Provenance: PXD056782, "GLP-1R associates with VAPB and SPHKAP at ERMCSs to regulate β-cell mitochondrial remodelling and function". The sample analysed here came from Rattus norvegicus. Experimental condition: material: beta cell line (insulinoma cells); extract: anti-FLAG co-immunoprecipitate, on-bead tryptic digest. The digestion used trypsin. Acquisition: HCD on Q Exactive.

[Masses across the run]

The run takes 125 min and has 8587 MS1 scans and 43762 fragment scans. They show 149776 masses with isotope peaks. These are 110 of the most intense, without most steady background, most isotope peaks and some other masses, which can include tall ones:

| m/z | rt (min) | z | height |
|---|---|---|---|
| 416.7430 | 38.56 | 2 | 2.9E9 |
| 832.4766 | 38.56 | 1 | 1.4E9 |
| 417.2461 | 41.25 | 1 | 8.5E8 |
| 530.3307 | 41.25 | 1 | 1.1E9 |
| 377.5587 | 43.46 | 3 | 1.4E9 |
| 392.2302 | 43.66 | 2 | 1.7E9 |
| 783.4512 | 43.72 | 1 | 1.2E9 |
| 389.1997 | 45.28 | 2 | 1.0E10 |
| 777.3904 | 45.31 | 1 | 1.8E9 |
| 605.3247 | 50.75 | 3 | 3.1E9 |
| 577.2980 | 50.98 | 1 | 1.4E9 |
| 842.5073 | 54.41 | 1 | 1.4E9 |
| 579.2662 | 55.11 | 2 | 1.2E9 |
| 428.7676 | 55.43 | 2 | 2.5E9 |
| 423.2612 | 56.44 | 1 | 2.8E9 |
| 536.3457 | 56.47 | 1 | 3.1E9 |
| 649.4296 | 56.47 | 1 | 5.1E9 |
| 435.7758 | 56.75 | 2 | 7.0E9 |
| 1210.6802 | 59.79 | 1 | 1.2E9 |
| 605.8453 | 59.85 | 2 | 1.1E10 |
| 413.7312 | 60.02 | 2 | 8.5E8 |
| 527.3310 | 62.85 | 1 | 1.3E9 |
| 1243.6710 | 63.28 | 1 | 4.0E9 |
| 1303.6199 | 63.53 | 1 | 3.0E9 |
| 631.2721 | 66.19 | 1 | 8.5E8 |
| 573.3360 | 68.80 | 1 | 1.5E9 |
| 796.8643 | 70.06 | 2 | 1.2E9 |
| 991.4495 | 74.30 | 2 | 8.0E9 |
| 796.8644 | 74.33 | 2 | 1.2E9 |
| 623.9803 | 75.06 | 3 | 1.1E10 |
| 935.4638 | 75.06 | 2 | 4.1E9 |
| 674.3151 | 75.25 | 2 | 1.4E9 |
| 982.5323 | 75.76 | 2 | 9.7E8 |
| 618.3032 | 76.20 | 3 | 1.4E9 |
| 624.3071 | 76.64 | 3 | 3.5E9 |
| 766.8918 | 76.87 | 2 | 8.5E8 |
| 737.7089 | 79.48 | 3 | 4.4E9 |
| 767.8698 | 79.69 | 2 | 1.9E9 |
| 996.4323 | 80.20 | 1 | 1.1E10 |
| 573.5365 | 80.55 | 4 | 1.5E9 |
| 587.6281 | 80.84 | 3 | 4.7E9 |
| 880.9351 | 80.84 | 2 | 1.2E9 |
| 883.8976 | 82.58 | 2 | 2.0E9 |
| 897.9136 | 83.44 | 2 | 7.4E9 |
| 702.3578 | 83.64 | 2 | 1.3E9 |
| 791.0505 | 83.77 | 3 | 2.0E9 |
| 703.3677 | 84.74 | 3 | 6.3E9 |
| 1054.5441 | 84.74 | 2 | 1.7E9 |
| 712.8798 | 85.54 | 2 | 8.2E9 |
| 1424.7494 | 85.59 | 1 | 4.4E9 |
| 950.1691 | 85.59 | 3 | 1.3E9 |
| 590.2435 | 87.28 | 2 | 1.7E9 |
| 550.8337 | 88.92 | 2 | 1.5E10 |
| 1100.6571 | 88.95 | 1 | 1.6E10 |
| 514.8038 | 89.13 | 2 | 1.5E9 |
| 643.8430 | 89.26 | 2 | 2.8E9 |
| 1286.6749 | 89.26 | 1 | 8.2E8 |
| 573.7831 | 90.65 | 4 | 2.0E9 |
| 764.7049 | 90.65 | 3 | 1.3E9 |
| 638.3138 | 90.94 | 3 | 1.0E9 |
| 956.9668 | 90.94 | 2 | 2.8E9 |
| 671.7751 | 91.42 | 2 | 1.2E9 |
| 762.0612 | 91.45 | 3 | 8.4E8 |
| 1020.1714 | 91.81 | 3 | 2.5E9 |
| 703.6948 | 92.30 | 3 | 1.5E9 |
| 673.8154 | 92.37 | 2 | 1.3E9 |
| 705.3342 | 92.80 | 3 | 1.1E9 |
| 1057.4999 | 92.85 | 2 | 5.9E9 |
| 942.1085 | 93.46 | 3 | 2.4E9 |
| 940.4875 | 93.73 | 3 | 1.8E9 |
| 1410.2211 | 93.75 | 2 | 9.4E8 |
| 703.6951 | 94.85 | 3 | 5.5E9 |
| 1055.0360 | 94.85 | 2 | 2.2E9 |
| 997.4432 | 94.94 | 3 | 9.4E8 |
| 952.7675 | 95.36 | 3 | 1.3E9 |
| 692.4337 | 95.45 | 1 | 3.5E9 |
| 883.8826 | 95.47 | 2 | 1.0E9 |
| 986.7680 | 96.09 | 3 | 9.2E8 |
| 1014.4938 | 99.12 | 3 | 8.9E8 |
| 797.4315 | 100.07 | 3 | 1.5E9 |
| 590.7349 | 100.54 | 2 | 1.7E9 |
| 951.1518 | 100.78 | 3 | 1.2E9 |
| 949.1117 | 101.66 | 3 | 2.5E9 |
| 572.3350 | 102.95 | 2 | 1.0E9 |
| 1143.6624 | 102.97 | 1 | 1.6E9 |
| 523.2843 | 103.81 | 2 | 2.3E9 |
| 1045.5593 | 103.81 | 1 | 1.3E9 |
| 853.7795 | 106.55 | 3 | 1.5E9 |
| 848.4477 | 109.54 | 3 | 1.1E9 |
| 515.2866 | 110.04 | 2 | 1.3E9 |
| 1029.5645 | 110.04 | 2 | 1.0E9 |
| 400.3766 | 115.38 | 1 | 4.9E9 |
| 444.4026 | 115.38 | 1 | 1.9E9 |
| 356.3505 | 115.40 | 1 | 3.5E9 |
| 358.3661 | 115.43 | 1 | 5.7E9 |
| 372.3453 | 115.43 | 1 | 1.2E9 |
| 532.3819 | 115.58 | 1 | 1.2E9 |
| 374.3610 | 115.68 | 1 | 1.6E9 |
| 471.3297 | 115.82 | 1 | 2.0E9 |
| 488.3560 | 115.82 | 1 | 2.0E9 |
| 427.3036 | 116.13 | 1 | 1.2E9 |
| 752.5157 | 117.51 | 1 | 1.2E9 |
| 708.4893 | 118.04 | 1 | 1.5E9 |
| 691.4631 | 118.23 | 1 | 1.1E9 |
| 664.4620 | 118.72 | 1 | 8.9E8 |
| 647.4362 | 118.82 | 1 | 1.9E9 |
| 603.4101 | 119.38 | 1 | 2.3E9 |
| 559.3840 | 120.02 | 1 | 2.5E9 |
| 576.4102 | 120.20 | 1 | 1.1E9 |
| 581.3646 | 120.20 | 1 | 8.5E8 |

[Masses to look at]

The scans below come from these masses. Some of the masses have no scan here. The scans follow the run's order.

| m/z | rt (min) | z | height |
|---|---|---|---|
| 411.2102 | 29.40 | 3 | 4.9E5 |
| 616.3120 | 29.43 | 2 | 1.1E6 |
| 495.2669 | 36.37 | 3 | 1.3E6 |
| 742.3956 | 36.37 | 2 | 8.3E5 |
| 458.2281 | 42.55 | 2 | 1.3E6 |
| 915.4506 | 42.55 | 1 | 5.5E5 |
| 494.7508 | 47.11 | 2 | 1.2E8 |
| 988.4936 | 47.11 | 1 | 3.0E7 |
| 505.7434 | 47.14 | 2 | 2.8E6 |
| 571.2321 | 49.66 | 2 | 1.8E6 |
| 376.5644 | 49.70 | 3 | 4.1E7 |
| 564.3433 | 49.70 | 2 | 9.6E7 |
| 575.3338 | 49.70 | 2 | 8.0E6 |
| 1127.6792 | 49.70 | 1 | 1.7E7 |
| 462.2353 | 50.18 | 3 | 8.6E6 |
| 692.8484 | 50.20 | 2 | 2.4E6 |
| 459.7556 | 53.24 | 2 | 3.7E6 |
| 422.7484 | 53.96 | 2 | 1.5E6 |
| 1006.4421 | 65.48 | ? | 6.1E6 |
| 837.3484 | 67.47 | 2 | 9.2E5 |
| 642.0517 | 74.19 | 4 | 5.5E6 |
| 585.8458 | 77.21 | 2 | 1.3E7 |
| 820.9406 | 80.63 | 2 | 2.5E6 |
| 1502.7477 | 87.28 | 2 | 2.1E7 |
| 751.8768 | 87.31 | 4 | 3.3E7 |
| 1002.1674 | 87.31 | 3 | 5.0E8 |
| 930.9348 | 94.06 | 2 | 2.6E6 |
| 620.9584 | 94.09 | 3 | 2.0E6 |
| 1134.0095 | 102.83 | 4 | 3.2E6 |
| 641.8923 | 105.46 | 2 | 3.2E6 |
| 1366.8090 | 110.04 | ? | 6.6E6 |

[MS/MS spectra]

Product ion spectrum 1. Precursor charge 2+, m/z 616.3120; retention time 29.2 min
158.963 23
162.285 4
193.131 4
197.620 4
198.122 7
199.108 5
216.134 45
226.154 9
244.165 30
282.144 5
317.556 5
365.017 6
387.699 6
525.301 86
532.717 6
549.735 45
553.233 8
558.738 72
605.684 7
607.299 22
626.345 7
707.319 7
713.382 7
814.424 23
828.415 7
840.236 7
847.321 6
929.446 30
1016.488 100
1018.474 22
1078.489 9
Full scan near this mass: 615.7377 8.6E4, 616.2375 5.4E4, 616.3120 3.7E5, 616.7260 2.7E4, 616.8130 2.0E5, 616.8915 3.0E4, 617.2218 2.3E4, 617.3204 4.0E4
Assignment: SKSDTSTPPSPK [99%]
Fragment matches: b2-H2O at 198.12; b2-NH3 at 199.11; b2 at 216.13; y2-H2O at 226.15; y2 at 244.17; PPS internal at 282.14; y5 at 525.30; prec-H2O++ at 607.30; y6 at 626.35; b7 at 707.32; y7 at 713.38; y8 at 814.42; y9 at 929.45; y10 at 1016.49

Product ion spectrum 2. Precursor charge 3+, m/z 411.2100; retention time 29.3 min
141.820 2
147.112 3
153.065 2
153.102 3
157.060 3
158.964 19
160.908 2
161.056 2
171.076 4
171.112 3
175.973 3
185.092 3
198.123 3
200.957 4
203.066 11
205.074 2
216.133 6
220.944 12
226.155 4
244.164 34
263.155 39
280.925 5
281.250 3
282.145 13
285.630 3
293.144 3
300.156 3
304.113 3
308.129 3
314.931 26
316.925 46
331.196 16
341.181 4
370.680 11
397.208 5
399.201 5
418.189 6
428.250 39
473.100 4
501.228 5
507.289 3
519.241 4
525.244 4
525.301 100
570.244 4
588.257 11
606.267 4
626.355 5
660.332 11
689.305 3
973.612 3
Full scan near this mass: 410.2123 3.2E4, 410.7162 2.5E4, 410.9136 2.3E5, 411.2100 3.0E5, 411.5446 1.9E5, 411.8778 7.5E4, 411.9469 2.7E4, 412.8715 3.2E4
The same neutral mass as scan 1, at another charge and at about the same time. The peaks in common include scan 1's b2, y2, y5 and y6.
Assignment: SKSDTSTPPSPK [99%]
Fragment matches: y1 at 147.11; PS internal at 185.09; b2-H2O at 198.12; SD internal at 203.07; b2 at 216.13; y2-H2O at 226.16; y2 at 244.16; y5++ at 263.16; PPS internal at 282.15; SDT internal at 304.11; y3 at 331.20; y8-NH3++ at 399.20; b4 at 418.19; y4 at 428.25; b5-H2O at 501.23; y5-H2O at 507.29; b5 at 519.24; y5 at 525.30; b6-H2O at 588.26; b6 at 606.27; y6 at 626.36; b7-H2O at 689.31

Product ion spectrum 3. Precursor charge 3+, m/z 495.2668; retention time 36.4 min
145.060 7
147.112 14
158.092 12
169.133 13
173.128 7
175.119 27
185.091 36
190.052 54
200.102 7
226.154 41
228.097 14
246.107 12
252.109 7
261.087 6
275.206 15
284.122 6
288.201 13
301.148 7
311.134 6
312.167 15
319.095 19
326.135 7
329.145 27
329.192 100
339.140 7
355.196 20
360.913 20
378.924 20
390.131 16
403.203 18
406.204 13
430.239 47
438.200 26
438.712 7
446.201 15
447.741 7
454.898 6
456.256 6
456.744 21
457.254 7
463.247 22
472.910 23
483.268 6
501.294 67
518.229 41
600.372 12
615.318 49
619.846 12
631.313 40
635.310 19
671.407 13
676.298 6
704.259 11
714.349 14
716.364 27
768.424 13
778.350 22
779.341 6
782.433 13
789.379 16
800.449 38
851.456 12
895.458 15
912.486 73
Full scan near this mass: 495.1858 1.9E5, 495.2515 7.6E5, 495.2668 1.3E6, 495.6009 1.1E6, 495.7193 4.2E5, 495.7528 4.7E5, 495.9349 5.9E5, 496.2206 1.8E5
Assignment: SGTTPKPVTNATPGR [99%]
Fragment matches: b2 at 145.06; y1-NH3 at 158.09; y1 at 175.12; b3-H2O at 228.10; b3 at 246.11; y3-NH3 at 312.17; b4-H2O at 329.15; y3 at 329.19; y4 at 430.24; y9-H2O++ at 447.74; y9++ at 456.74; y5-H2O at 483.27; y6 at 615.32; y12++ at 619.85; y7 at 716.36; b8 at 768.42; b9-H2O at 851.46; y9-NH3 at 895.46; y9 at 912.49

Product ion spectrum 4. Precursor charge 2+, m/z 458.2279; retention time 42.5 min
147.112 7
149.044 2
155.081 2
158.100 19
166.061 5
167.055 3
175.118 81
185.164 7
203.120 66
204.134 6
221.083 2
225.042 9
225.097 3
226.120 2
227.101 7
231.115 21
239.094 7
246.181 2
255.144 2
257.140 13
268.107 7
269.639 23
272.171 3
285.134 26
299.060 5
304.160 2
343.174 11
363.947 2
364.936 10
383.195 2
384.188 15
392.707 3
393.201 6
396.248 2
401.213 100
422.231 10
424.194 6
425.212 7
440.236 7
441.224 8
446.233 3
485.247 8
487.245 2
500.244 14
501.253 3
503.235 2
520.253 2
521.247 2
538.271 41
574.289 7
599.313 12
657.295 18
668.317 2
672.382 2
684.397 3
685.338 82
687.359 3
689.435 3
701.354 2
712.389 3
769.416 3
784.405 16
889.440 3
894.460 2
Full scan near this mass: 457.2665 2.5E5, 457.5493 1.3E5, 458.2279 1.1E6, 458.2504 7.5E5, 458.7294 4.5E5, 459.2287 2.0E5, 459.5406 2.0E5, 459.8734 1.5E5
Assignment: MVFHPER [99%]
Fragment matches: y1 at 175.12; a2 at 203.12; PE internal at 227.10; b2 at 231.12; FH-CO internal at 257.14; y4++ at 269.64; FH internal at 285.13; y2 at 304.16; y5++ at 343.17; y3-NH3 at 384.19; y6++ at 392.71; y3 at 401.21; y4-NH3 at 521.25; y4 at 538.27; y5-NH3 at 668.32; y5 at 685.34; y6 at 784.41

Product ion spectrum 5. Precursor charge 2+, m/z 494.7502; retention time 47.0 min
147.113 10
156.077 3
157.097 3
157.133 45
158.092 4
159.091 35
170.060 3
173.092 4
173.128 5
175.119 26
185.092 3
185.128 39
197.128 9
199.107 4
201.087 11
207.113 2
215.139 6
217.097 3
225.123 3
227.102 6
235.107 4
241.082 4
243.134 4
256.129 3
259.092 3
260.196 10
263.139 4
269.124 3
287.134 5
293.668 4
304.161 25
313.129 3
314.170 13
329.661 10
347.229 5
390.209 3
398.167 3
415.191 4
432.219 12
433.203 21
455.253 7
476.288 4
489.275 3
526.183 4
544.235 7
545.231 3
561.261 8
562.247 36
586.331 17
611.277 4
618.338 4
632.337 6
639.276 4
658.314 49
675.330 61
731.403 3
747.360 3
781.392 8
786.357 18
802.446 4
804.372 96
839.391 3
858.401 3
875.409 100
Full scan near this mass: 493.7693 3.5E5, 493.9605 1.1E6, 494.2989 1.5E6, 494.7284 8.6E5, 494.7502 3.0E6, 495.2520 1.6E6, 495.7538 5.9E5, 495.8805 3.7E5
Assignment: IAELEEER [99%]
Fragment matches: a2 at 157.13; y1-NH3 at 158.09; AE-CO internal at 173.09; y1 at 175.12; b2 at 185.13; AE internal at 201.09; EL-CO internal at 215.14; EL-H2O internal at 225.12; EE-H2O internal at 241.08; EL internal at 243.13; EE internal at 259.09; y2-NH3 at 287.13; y2 at 304.16; b3 at 314.17; y3-H2O at 415.19; y3 at 433.20; y4-H2O at 544.24; y4 at 562.25; y5 at 675.33; y6-H2O at 786.36; y6 at 804.37; y7 at 875.41

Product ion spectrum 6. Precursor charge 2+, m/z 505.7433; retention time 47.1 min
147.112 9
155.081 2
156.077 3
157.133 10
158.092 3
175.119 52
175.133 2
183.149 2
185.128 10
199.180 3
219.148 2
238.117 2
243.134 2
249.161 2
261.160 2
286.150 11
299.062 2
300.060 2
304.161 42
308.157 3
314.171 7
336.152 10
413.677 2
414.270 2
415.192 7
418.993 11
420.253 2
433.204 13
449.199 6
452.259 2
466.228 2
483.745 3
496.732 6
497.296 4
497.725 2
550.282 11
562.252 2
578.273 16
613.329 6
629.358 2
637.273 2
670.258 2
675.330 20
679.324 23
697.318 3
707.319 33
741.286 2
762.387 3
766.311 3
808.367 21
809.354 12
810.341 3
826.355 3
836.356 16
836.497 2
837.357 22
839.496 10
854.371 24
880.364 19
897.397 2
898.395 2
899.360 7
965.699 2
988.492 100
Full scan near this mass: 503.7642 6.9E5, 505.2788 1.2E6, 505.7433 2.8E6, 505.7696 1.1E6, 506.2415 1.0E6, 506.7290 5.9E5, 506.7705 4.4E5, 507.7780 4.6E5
Compared with scan 5, the neutral mass is about 21.99 Da heavier. Shared peaks include scan 5's b2, y1, y2, y3 and y5. Moved by the same mass: scan 5's b3 to 336.15, y6 to 826.36, y7 to 897.40.
Assignment: IAELEEER with a sodium ion in place of a proton (+21.982 Da) (unlocalised) [90%]
Fragment matches: a2 at 157.13; y1-NH3 at 158.09; y1 at 175.12; b2 at 185.13; LE internal at 243.13; y2-H2O at 286.15; y2 at 304.16; a3 at 308.16; b3 at 336.15; y6++ at 413.68; y3-H2O at 415.19; y3 at 433.20; y7++ at 449.20; prec-H2O++ at 496.73; a5 at 550.28; b5 at 578.27; y5 at 675.33; a6 at 679.32; b6 at 707.32; a7 at 808.37; y6 at 826.36; b7 at 836.36; y7-NH3 at 880.36; y7 at 897.40; y7 13C at 898.40

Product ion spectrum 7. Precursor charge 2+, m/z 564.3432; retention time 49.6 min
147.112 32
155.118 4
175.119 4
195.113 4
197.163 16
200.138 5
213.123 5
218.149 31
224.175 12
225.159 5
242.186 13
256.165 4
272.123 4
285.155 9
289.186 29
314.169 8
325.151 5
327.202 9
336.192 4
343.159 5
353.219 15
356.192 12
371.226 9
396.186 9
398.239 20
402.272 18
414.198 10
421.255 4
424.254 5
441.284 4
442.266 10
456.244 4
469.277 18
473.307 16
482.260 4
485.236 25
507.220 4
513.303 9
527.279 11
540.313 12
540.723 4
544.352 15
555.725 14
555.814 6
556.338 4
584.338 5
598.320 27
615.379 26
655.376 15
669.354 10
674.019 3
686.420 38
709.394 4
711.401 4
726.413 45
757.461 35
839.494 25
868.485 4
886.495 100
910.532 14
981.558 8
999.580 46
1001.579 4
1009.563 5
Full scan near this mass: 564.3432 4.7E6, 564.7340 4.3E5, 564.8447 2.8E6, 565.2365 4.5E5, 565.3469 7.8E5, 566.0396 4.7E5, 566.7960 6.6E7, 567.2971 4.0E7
Assignment: KLEAAAAALAAK [99%]
Fragment matches: y1 at 147.11; y2-H2O at 200.14; y2 at 218.15; b2-H2O at 224.18; b2-NH3 at 225.16; b2 at 242.19; AAL internal at 256.17; EAA internal at 272.12; AAAA internal at 285.16; y3 at 289.19; LEA internal at 314.17; AAAL internal at 327.20; EAAA internal at 343.16; b3-H2O at 353.22; b3 at 371.23; y4 at 402.27; b4-H2O at 424.25; b4 at 442.27; y5 at 473.31; b5 at 513.30; y6 at 544.35; b6 at 584.34; y7 at 615.38; b7 at 655.38; y8 at 686.42; b8-NH3 at 709.39; b8 at 726.41; y9 at 757.46; b9 at 839.49; y10-H2O at 868.49; y10 at 886.50; b10 at 910.53; b11 at 981.56; y11 at 999.58

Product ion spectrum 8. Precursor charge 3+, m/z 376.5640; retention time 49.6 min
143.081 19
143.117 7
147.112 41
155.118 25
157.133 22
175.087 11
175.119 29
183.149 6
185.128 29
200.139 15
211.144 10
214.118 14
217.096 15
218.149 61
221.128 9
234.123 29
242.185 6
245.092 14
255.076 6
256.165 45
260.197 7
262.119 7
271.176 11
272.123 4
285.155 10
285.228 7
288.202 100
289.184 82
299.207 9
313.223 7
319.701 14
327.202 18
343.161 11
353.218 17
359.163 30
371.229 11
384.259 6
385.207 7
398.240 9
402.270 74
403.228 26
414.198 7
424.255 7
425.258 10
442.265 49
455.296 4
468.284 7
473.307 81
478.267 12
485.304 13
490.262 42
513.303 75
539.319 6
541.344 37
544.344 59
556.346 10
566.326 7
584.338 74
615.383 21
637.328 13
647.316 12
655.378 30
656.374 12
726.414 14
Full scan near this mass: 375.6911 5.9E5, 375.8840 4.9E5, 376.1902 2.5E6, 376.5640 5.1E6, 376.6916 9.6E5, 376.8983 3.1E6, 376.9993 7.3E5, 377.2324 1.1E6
Same neutral mass as scan 7, in a different charge state and at about the same time. Shared peaks include that scan's b8, y1, y2, y3, y4, y5, y6 and y7.
Assignment: KLEAAAAALAAK [99%]
Fragment matches: AA internal at 143.08; y1 at 147.11; AL-CO internal at 157.13; AL internal at 185.13; y2-H2O at 200.14; AAA internal at 214.12; y2 at 218.15; b2 at 242.19; AAL internal at 256.17; y3-H2O at 271.18; EAA internal at 272.12; AAAA internal at 285.16; y3 at 289.18; AAAL internal at 327.20; EAAA internal at 343.16; b3-H2O at 353.22; b3 at 371.23; y4-H2O at 384.26; LEAA internal at 385.21; y4 at 402.27; b4-H2O at 424.26; b4 at 442.27; y5 at 473.31; a5 at 485.30; b5 at 513.30; y6 at 544.34; a6 at 556.35; b6-H2O at 566.33; b6 at 584.34; y7 at 615.38; b7 at 655.38; b8 at 726.41

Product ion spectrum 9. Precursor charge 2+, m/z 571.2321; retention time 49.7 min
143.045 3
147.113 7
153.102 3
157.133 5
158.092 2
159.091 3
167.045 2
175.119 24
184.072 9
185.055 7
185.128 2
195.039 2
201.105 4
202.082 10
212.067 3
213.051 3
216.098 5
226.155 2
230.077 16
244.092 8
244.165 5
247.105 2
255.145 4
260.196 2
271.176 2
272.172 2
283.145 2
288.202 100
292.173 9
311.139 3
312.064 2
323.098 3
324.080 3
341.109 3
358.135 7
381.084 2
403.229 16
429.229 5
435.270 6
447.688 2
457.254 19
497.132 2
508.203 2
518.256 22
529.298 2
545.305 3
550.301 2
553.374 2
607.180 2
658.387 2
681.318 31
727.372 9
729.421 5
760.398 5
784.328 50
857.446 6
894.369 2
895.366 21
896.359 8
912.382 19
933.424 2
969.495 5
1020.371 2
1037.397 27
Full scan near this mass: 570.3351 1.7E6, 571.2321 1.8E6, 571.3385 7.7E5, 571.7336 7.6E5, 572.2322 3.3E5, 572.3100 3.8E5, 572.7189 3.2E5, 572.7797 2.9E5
Assignment: NDQCYDDIR [99%]
Fragment matches: y1-NH3 at 158.09; y1 at 175.12; a2 at 202.08; b2-H2O at 212.07; b2-NH3 at 213.05; DQ-CO internal at 216.10; b2 at 230.08; DQ internal at 244.09; y2-NH3 at 271.18; y2 at 288.20; b3-NH3 at 341.11; b3 at 358.14; y3 at 403.23; y7-H2O++ at 447.69; CYDD internal at 497.13; y4 at 518.26; b5-NH3 at 607.18; y5 at 681.32; y6 at 784.33; y7-H2O at 894.37; y7-NH3 at 895.37; y7 at 912.38

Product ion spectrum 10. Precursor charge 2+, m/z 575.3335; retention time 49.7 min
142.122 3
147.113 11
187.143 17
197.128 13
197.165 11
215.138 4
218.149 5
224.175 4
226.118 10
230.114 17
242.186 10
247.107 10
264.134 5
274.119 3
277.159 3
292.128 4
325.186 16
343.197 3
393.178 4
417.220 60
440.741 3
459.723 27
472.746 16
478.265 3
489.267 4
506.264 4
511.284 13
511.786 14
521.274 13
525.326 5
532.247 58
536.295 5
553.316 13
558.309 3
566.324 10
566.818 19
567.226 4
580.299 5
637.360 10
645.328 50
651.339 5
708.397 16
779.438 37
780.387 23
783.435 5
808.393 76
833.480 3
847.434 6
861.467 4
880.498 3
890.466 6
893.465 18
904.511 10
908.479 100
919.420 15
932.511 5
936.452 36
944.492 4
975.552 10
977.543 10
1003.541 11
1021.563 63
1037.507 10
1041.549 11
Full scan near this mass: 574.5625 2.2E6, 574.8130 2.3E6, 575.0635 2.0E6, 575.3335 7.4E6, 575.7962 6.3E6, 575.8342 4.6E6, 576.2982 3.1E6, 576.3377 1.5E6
Assignment: no reliable match

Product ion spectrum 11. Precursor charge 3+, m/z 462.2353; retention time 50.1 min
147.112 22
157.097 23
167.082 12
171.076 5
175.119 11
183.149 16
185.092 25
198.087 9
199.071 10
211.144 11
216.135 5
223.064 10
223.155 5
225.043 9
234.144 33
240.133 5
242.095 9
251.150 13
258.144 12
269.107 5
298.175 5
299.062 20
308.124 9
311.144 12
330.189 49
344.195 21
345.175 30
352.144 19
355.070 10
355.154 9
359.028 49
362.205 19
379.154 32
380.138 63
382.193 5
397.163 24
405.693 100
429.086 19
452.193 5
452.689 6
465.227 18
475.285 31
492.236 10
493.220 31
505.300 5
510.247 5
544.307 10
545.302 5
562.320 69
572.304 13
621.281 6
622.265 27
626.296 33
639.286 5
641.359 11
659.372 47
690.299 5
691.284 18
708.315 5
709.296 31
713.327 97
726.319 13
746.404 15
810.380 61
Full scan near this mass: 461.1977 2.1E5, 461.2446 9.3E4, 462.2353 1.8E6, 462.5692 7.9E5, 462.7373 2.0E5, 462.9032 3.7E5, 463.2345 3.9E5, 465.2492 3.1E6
Assignment: QMHLESPSLQSK [99%]
Fragment matches: y1 at 147.11; SP-CO internal at 157.10; SP-H2O internal at 167.08; SP internal at 185.09; y2-H2O at 216.14; HL-CO internal at 223.16; y2 at 234.14; b2-H2O at 242.10; HL internal at 251.15; MH internal at 269.11; PSL internal at 298.18; b5-H2O++ at 311.14; y6++ at 330.19; y3-H2O at 344.20; y3-NH3 at 345.18; b6-NH3++ at 355.15; y3 at 362.21; b3-H2O at 379.15; b3-NH3 at 380.14; b3 at 397.16; y4 at 475.29; b4-H2O at 492.24; b4-NH3 at 493.22; b4 at 510.25; y5-H2O at 544.31; y5 at 562.32; b5-H2O at 621.28; b5-NH3 at 622.27; b5 at 639.29; y6-H2O at 641.36; y6 at 659.37; b6-H2O at 708.32; b6-NH3 at 709.30; b6 at 726.32; y7 at 746.40

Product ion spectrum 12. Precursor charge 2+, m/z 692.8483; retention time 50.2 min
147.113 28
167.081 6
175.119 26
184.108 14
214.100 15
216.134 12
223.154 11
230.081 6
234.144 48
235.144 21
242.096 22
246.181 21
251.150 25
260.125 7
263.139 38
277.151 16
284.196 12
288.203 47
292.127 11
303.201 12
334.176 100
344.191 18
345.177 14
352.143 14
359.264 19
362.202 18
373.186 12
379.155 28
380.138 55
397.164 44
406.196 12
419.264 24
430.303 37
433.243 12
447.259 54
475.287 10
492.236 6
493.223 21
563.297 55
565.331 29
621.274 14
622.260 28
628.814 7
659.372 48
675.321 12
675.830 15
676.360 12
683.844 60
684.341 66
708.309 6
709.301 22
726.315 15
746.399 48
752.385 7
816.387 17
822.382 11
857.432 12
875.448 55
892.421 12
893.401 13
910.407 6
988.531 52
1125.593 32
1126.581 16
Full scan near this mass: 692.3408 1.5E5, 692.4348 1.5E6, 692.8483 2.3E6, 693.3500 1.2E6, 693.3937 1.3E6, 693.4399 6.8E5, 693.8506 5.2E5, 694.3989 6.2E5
Same neutral mass as scan 11, in a different charge state and at about the same time. Recurring here: scan 11's b3, b6, y1, y2, y3, y4, y6 and y7.
Assignment: QMHLESPSLQSK [99%]
Fragment matches: y1 at 147.11; y2-H2O at 216.13; HL-CO internal at 223.15; y2 at 234.14; b2-H2O at 242.10; HL internal at 251.15; y3-H2O at 344.19; y3-NH3 at 345.18; y3 at 362.20; b3-H2O at 379.16; b3-NH3 at 380.14; b3 at 397.16; y4 at 475.29; b4-H2O at 492.24; b4-NH3 at 493.22; y10++ at 563.30; b5-H2O at 621.27; b5-NH3 at 622.26; y11++ at 628.81; y6 at 659.37; prec-H2O++ at 683.84; prec-H2O++ 13C at 684.34; b6-H2O at 708.31; b6-NH3 at 709.30; b6 at 726.32; y7 at 746.40; y8-H2O at 857.43; y8 at 875.45; b8 at 910.41; y9 at 988.53; y10 at 1125.59

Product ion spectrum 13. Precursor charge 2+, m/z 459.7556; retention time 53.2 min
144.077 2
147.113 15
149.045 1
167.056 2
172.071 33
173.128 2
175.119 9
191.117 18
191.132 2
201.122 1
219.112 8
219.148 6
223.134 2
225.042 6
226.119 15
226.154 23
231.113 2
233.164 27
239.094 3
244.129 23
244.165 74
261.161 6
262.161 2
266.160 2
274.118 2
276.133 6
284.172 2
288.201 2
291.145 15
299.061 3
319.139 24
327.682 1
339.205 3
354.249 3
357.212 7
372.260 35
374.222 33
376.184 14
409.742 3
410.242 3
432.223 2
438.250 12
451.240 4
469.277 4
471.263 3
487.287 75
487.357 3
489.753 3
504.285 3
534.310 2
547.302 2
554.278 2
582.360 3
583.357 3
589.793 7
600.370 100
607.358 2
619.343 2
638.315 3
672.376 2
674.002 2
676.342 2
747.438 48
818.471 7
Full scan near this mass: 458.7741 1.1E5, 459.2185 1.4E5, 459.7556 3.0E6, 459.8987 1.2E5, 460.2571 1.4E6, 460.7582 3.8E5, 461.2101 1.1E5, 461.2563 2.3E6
Assignment: [Carbamyl]-GAFLDKPK [90%]
Fragment matches: a2 at 144.08; y1 at 147.11; b2 at 172.07; AF-CO internal at 191.12; AF internal at 219.11; y2-H2O at 226.15; FL-CO internal at 233.16; DK internal at 244.13; y2 at 244.17; FL internal at 261.16; a3 at 291.15; b3 at 319.14; y3-H2O at 354.25; LDK internal at 357.21; y3 at 372.26; y6++ at 374.22; FLD internal at 376.18; y7++ at 409.74; y7++ 13C at 410.24; b4 at 432.22; prec-NH3++ at 451.24; y4-H2O at 469.28; y4 at 487.29; y5-H2O at 582.36; y5 at 600.37; y6 at 747.44; y7 at 818.47

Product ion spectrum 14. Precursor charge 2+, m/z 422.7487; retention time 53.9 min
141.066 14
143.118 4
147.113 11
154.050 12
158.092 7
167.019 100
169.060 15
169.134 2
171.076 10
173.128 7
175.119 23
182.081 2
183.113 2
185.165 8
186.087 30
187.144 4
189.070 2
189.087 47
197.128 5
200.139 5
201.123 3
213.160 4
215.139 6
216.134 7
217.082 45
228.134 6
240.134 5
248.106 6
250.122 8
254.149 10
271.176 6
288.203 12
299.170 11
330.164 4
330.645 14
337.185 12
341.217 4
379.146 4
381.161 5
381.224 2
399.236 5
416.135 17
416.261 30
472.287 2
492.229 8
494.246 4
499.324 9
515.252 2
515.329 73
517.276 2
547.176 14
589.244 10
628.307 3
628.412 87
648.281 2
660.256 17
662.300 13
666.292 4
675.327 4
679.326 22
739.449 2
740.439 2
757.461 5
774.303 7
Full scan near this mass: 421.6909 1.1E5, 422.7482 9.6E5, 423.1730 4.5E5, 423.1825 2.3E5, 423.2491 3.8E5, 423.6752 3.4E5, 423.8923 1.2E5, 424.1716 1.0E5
Assignment: SEIVQLR [99%]
Fragment matches: y1-NH3 at 158.09; y1 at 175.12; IV-CO internal at 185.17; a2 at 189.09; VQ-CO internal at 200.14; IV internal at 213.16; b2 at 217.08; VQ internal at 228.13; y2-NH3 at 271.18; y2 at 288.20; b3 at 330.16; IVQ internal at 341.22; y3-NH3 at 399.24; y3 at 416.26; y4 at 515.33; y5 at 628.41; y6-H2O at 739.45; y6 at 757.46

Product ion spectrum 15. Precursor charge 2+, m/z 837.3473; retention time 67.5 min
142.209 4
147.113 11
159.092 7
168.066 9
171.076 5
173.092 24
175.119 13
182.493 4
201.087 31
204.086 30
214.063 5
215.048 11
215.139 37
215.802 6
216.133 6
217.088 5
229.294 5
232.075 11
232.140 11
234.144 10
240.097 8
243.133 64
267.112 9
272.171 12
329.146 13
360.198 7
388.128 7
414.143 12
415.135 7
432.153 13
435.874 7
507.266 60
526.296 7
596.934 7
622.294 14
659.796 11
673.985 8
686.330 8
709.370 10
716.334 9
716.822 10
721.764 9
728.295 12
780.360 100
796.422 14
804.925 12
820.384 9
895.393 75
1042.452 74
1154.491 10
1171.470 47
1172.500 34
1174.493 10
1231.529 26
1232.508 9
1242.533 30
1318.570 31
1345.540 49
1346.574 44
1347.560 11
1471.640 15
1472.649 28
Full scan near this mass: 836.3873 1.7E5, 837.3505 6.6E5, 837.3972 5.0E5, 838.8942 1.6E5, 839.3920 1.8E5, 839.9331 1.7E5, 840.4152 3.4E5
Assignment: AEQCAEFDGTDFQGR [99%]
Fragment matches: a2 at 173.09; y1 at 175.12; b2 at 201.09; QC internal at 232.08; y2 at 232.14; b3 at 329.15; y3 at 360.20; b4-H2O at 414.14; b4 at 432.15; y4 at 507.27; y5 at 622.29; y13-H2O++ at 728.30; y7 at 780.36; y8 at 895.39; y9 at 1042.45; y11 at 1242.53; y12 at 1345.54

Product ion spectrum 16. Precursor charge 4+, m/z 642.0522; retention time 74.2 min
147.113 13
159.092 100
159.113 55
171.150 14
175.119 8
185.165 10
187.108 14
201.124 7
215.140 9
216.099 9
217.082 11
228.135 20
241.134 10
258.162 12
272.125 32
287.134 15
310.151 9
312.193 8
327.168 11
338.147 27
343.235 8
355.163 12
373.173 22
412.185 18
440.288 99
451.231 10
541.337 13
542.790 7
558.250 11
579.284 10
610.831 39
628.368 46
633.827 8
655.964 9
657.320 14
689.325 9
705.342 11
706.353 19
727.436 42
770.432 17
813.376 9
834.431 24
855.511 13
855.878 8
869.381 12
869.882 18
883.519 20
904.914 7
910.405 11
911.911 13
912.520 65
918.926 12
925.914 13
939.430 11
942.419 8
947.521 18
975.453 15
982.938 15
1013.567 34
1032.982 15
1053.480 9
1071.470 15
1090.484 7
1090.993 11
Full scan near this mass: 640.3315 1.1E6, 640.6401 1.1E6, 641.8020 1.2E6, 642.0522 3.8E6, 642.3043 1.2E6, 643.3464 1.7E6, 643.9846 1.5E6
Assignment: not identified

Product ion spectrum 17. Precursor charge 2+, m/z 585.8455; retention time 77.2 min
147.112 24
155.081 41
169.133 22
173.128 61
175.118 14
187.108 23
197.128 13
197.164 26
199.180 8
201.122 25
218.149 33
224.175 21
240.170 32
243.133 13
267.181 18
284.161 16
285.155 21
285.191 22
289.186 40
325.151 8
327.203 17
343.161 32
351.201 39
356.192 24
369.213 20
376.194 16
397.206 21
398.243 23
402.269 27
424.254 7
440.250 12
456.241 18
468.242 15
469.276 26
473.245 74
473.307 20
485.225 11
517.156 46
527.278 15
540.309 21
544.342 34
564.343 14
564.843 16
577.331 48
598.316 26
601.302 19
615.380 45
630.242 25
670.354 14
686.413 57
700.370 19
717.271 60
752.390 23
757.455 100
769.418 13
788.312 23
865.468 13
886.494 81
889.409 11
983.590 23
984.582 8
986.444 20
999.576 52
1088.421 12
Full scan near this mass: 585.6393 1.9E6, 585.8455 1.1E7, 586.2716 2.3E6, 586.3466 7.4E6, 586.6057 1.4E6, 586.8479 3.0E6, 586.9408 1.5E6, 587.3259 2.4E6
Relative to scan 7, this peptide measures about 43.00 Da heavier. The peaks in common include scan 7's y4, y5, y6, y7, y8, y9, y10 and y11. Moved by the same mass: scan 7's b2 to 285.19, b8 to 769.42.
Assignment: [Carbamyl]-KLEAAAAALAAK [90%]
Fragment matches: y1 at 147.11; y2-NH3 at 201.12; y2 at 218.15; LE internal at 243.13; b2-H2O at 267.18; AAAA internal at 285.16; b2 at 285.19; y3 at 289.19; AAAL internal at 327.20; EAAA internal at 343.16; b3-NH3 at 397.21; y4 at 402.27; b4-NH3 at 468.24; y5 at 473.31; y6 at 544.34; prec-NH3++ at 577.33; y7 at 615.38; y8 at 686.41; b8-NH3 at 752.39; y9 at 757.46; b8 at 769.42; b9-NH3 at 865.47; y10 at 886.49; y11 at 999.58

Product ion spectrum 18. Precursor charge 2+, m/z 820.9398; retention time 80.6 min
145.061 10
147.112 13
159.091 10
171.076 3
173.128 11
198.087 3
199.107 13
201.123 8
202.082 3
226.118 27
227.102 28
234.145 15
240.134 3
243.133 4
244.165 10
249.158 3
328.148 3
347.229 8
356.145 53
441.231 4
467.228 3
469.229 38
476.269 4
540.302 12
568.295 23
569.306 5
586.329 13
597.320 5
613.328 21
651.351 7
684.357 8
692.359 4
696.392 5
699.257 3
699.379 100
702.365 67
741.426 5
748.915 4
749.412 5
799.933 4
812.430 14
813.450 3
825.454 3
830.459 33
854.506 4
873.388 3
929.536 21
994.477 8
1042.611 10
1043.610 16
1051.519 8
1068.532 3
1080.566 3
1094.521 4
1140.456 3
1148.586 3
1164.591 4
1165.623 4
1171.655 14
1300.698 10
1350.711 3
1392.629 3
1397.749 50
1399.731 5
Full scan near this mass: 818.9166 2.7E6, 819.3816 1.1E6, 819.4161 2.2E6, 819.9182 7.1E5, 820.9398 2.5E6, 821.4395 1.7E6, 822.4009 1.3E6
Assignment: [Carbamyl]-TVPEELVKPEELSK [90%]
Fragment matches: b1 at 145.06; y1 at 147.11; LS-CO internal at 173.13; PE-CO internal at 199.11; LS internal at 201.12; b2-H2O at 226.12; PE internal at 227.10; y2 at 234.15; EL internal at 243.13; y3 at 347.23; PEE internal at 356.15; PEEL internal at 469.23; y4 at 476.27; PEELV internal at 568.30; y10++ at 586.33; y6-H2O at 684.36; PEELVK internal at 696.39; y12++ at 699.38; y6 at 702.37; y13++ at 748.92; y13++ 13C at 749.41; prec-NH3++ at 812.43; y7 at 830.46; y8 at 929.54; y9 at 1042.61; b10-NH3 at 1148.59; y10 at 1171.66; y11 at 1300.70; y12 at 1397.75

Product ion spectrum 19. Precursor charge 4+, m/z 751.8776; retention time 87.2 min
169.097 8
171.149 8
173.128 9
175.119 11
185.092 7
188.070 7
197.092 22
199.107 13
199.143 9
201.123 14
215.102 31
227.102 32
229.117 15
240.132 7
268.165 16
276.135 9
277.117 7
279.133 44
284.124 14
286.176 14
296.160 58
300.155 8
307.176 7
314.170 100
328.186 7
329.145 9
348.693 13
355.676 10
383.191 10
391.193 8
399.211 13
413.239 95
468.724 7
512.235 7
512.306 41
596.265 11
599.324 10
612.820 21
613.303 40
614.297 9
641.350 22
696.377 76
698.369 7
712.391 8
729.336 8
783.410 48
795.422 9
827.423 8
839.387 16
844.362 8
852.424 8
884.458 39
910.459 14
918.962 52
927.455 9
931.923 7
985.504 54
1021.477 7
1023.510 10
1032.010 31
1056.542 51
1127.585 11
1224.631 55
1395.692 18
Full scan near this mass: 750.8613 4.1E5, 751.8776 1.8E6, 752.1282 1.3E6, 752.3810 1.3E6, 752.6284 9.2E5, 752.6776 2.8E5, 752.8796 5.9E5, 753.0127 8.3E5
Assignment: [Acetyl]-ATVVVEATEPEPSGSIGNPAATTSPSLSHR [99%]
Fragment matches: PA internal at 169.10; VV-CO internal at 171.15; TV-CO internal at 173.13; y1 at 175.12; PS internal at 185.09; b2-H2O at 197.09; EP-CO internal at 199.11; VV internal at 199.14; TV internal at 201.12; b2 at 215.10; EP internal at 227.10; VE internal at 229.12; PAA internal at 240.13; a3 at 286.18; b3-H2O at 296.16; VEA internal at 300.16; b3 at 314.17; VVE internal at 328.19; PSGS internal at 329.15; y6++ at 348.69; y3 at 399.21; b4 at 413.24; b5 at 512.31; y5 at 599.32; y12++ at 612.82; b6 at 641.35; y6 at 696.38; b7 at 712.39; y7 at 783.41; b8-H2O at 795.42; y8 at 884.46; y19++ at 918.96; y9 at 985.50; y21++ at 1032.01; y10 at 1056.54; y11 at 1127.59; y12 at 1224.63; y14 at 1395.69

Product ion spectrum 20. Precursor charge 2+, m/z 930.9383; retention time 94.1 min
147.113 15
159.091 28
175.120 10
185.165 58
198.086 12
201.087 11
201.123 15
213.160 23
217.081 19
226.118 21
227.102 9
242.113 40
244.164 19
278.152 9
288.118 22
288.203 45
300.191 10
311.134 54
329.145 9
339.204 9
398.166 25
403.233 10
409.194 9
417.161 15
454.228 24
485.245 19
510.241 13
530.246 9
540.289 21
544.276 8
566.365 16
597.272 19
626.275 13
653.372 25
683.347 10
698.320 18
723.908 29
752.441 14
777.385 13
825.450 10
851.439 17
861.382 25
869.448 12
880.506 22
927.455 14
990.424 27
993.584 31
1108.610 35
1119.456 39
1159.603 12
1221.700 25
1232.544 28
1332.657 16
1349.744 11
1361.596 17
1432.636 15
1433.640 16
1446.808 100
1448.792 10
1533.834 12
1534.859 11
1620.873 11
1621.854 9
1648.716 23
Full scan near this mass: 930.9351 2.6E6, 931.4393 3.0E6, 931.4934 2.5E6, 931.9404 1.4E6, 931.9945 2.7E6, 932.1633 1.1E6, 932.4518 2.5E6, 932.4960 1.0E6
Assignment: VISEAELEEYTSTMMK [99%]
Fragment matches: y1 at 147.11; a2 at 185.17; b2 at 213.16; y2 at 278.15; SEA internal at 288.12; b3 at 300.19; y3 at 409.19; SEAE internal at 417.16; y4 at 510.24; y5 at 597.27; y6 at 698.32; y7 at 861.38; y8 at 990.42; y9 at 1119.46; y10 at 1232.54; y11 at 1361.60; y12 at 1432.64; y12 13C at 1433.64; y14 at 1648.72

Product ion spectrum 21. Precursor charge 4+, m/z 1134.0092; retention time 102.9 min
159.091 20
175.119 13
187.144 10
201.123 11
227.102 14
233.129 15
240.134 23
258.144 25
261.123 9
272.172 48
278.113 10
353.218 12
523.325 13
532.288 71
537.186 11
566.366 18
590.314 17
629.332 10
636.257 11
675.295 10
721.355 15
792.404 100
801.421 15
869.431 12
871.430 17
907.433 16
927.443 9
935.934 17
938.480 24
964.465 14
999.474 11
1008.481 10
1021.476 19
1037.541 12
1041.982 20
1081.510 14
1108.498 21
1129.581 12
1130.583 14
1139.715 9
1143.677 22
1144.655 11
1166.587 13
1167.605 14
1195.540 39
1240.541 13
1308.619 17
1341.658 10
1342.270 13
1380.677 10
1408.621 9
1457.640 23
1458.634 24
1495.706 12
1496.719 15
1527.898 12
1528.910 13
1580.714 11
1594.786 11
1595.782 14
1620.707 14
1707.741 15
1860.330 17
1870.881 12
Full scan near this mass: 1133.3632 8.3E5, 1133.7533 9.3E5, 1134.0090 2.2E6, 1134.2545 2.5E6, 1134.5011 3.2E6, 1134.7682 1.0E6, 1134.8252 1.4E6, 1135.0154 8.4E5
Assignment: GVTIGIMDDGIDYLHPDLAYNYNSDASYDFSSNDPYPYPR picked at isotope +2 [85%]; something else [15%]
Fragment matches: y1 at 175.12; VT internal at 201.12; PY-CO internal at 233.13; b3-H2O at 240.13; b3 at 258.14; PY internal at 261.12; y2 at 272.17; YN internal at 278.11; b4-H2O at 353.22; b6-H2O at 523.33; y4 at 532.29; y6 at 792.40; y7 at 907.43; y8 at 1021.48; y9 at 1108.50; y10 at 1195.54; y12 at 1457.64; y12 13C at 1458.63; y13 at 1620.71; y14 at 1707.74

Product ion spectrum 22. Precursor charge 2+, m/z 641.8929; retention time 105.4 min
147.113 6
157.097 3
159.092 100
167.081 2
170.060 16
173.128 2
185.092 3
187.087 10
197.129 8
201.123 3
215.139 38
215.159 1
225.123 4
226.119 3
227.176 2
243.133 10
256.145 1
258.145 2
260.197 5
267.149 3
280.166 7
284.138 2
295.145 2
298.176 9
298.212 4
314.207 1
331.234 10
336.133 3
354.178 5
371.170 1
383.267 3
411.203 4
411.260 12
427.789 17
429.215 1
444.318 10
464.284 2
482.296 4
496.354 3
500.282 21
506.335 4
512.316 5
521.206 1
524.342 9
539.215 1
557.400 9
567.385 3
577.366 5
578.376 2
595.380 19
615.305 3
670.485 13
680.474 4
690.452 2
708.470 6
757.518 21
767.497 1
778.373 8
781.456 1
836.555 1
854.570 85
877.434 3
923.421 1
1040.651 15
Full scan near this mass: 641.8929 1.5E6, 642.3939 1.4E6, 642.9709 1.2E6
Assignment: EIWPSLLLALK [99%]
Fragment matches: y1 at 147.11; PS-CO internal at 157.10; immonium W at 159.09; PS-H2O internal at 167.08; SL-CO internal at 173.13; PS internal at 185.09; SL internal at 201.12; a2 at 215.14; b2-H2O at 225.12; LL internal at 227.18; b2 at 243.13; WP-CO internal at 256.15; y2 at 260.20; PSL-H2O internal at 280.17; WP internal at 284.14; PSL internal at 298.18; LLA internal at 298.21; y3-NH3 at 314.21; y3 at 331.23; WPS internal at 371.17; b3-H2O at 411.20; PSLL internal at 411.26; y8++ at 427.79; b3 at 429.22; y4 at 444.32; y9-NH3++ at 512.32; PSLLL internal at 524.34; y5 at 557.40; y10++ at 577.37; PSLLLA internal at 595.38; y6 at 670.49; y7 at 757.52; y8-H2O at 836.56; y8 at 854.57; y9 at 1040.65

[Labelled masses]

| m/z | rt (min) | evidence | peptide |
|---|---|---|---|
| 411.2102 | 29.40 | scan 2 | SKSDTSTPPSPK |
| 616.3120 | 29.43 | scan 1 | SKSDTSTPPSPK |
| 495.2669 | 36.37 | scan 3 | SGTTPKPVTNATPGR |
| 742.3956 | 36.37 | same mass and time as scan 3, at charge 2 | SGTTPKPVTNATPGR |
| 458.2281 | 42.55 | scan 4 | MVFHPER |
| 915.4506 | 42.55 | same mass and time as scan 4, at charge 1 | MVFHPER |
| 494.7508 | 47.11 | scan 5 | IAELEEER |
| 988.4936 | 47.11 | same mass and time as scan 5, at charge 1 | IAELEEER |
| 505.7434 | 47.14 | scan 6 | IAELEEER with a sodium ion in place of a proton (+21.982 Da) (unlocalised) |
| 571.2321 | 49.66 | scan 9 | NDQCYDDIR |
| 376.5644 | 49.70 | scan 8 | KLEAAAAALAAK |
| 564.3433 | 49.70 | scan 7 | KLEAAAAALAAK |
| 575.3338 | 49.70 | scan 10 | unlabelled |
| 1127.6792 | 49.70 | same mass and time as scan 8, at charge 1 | KLEAAAAALAAK |
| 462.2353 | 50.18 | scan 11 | QMHLESPSLQSK |
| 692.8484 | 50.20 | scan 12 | QMHLESPSLQSK |
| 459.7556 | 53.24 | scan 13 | [Carbamyl]-GAFLDKPK |
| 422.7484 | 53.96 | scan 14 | SEIVQLR |
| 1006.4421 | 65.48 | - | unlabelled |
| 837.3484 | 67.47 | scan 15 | AEQCAEFDGTDFQGR |
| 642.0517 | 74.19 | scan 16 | unlabelled |
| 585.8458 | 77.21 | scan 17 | [Carbamyl]-KLEAAAAALAAK |
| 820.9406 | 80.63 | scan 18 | [Carbamyl]-TVPEELVKPEELSK |
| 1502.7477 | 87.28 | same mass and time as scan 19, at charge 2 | [Acetyl]-ATVVVEATEPEPSGSIGNPAATTSPSLSHR |
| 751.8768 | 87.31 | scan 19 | [Acetyl]-ATVVVEATEPEPSGSIGNPAATTSPSLSHR |
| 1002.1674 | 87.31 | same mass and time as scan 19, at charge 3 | [Acetyl]-ATVVVEATEPEPSGSIGNPAATTSPSLSHR |
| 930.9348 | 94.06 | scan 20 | VISEAELEEYTSTMMK |
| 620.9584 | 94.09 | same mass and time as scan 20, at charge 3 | VISEAELEEYTSTMMK |
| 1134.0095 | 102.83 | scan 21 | GVTIGIMDDGIDYLHPDLAYNYNSDASYDFSSNDPYPYPR picked at isotope +2 |
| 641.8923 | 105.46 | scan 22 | EIWPSLLLALK |
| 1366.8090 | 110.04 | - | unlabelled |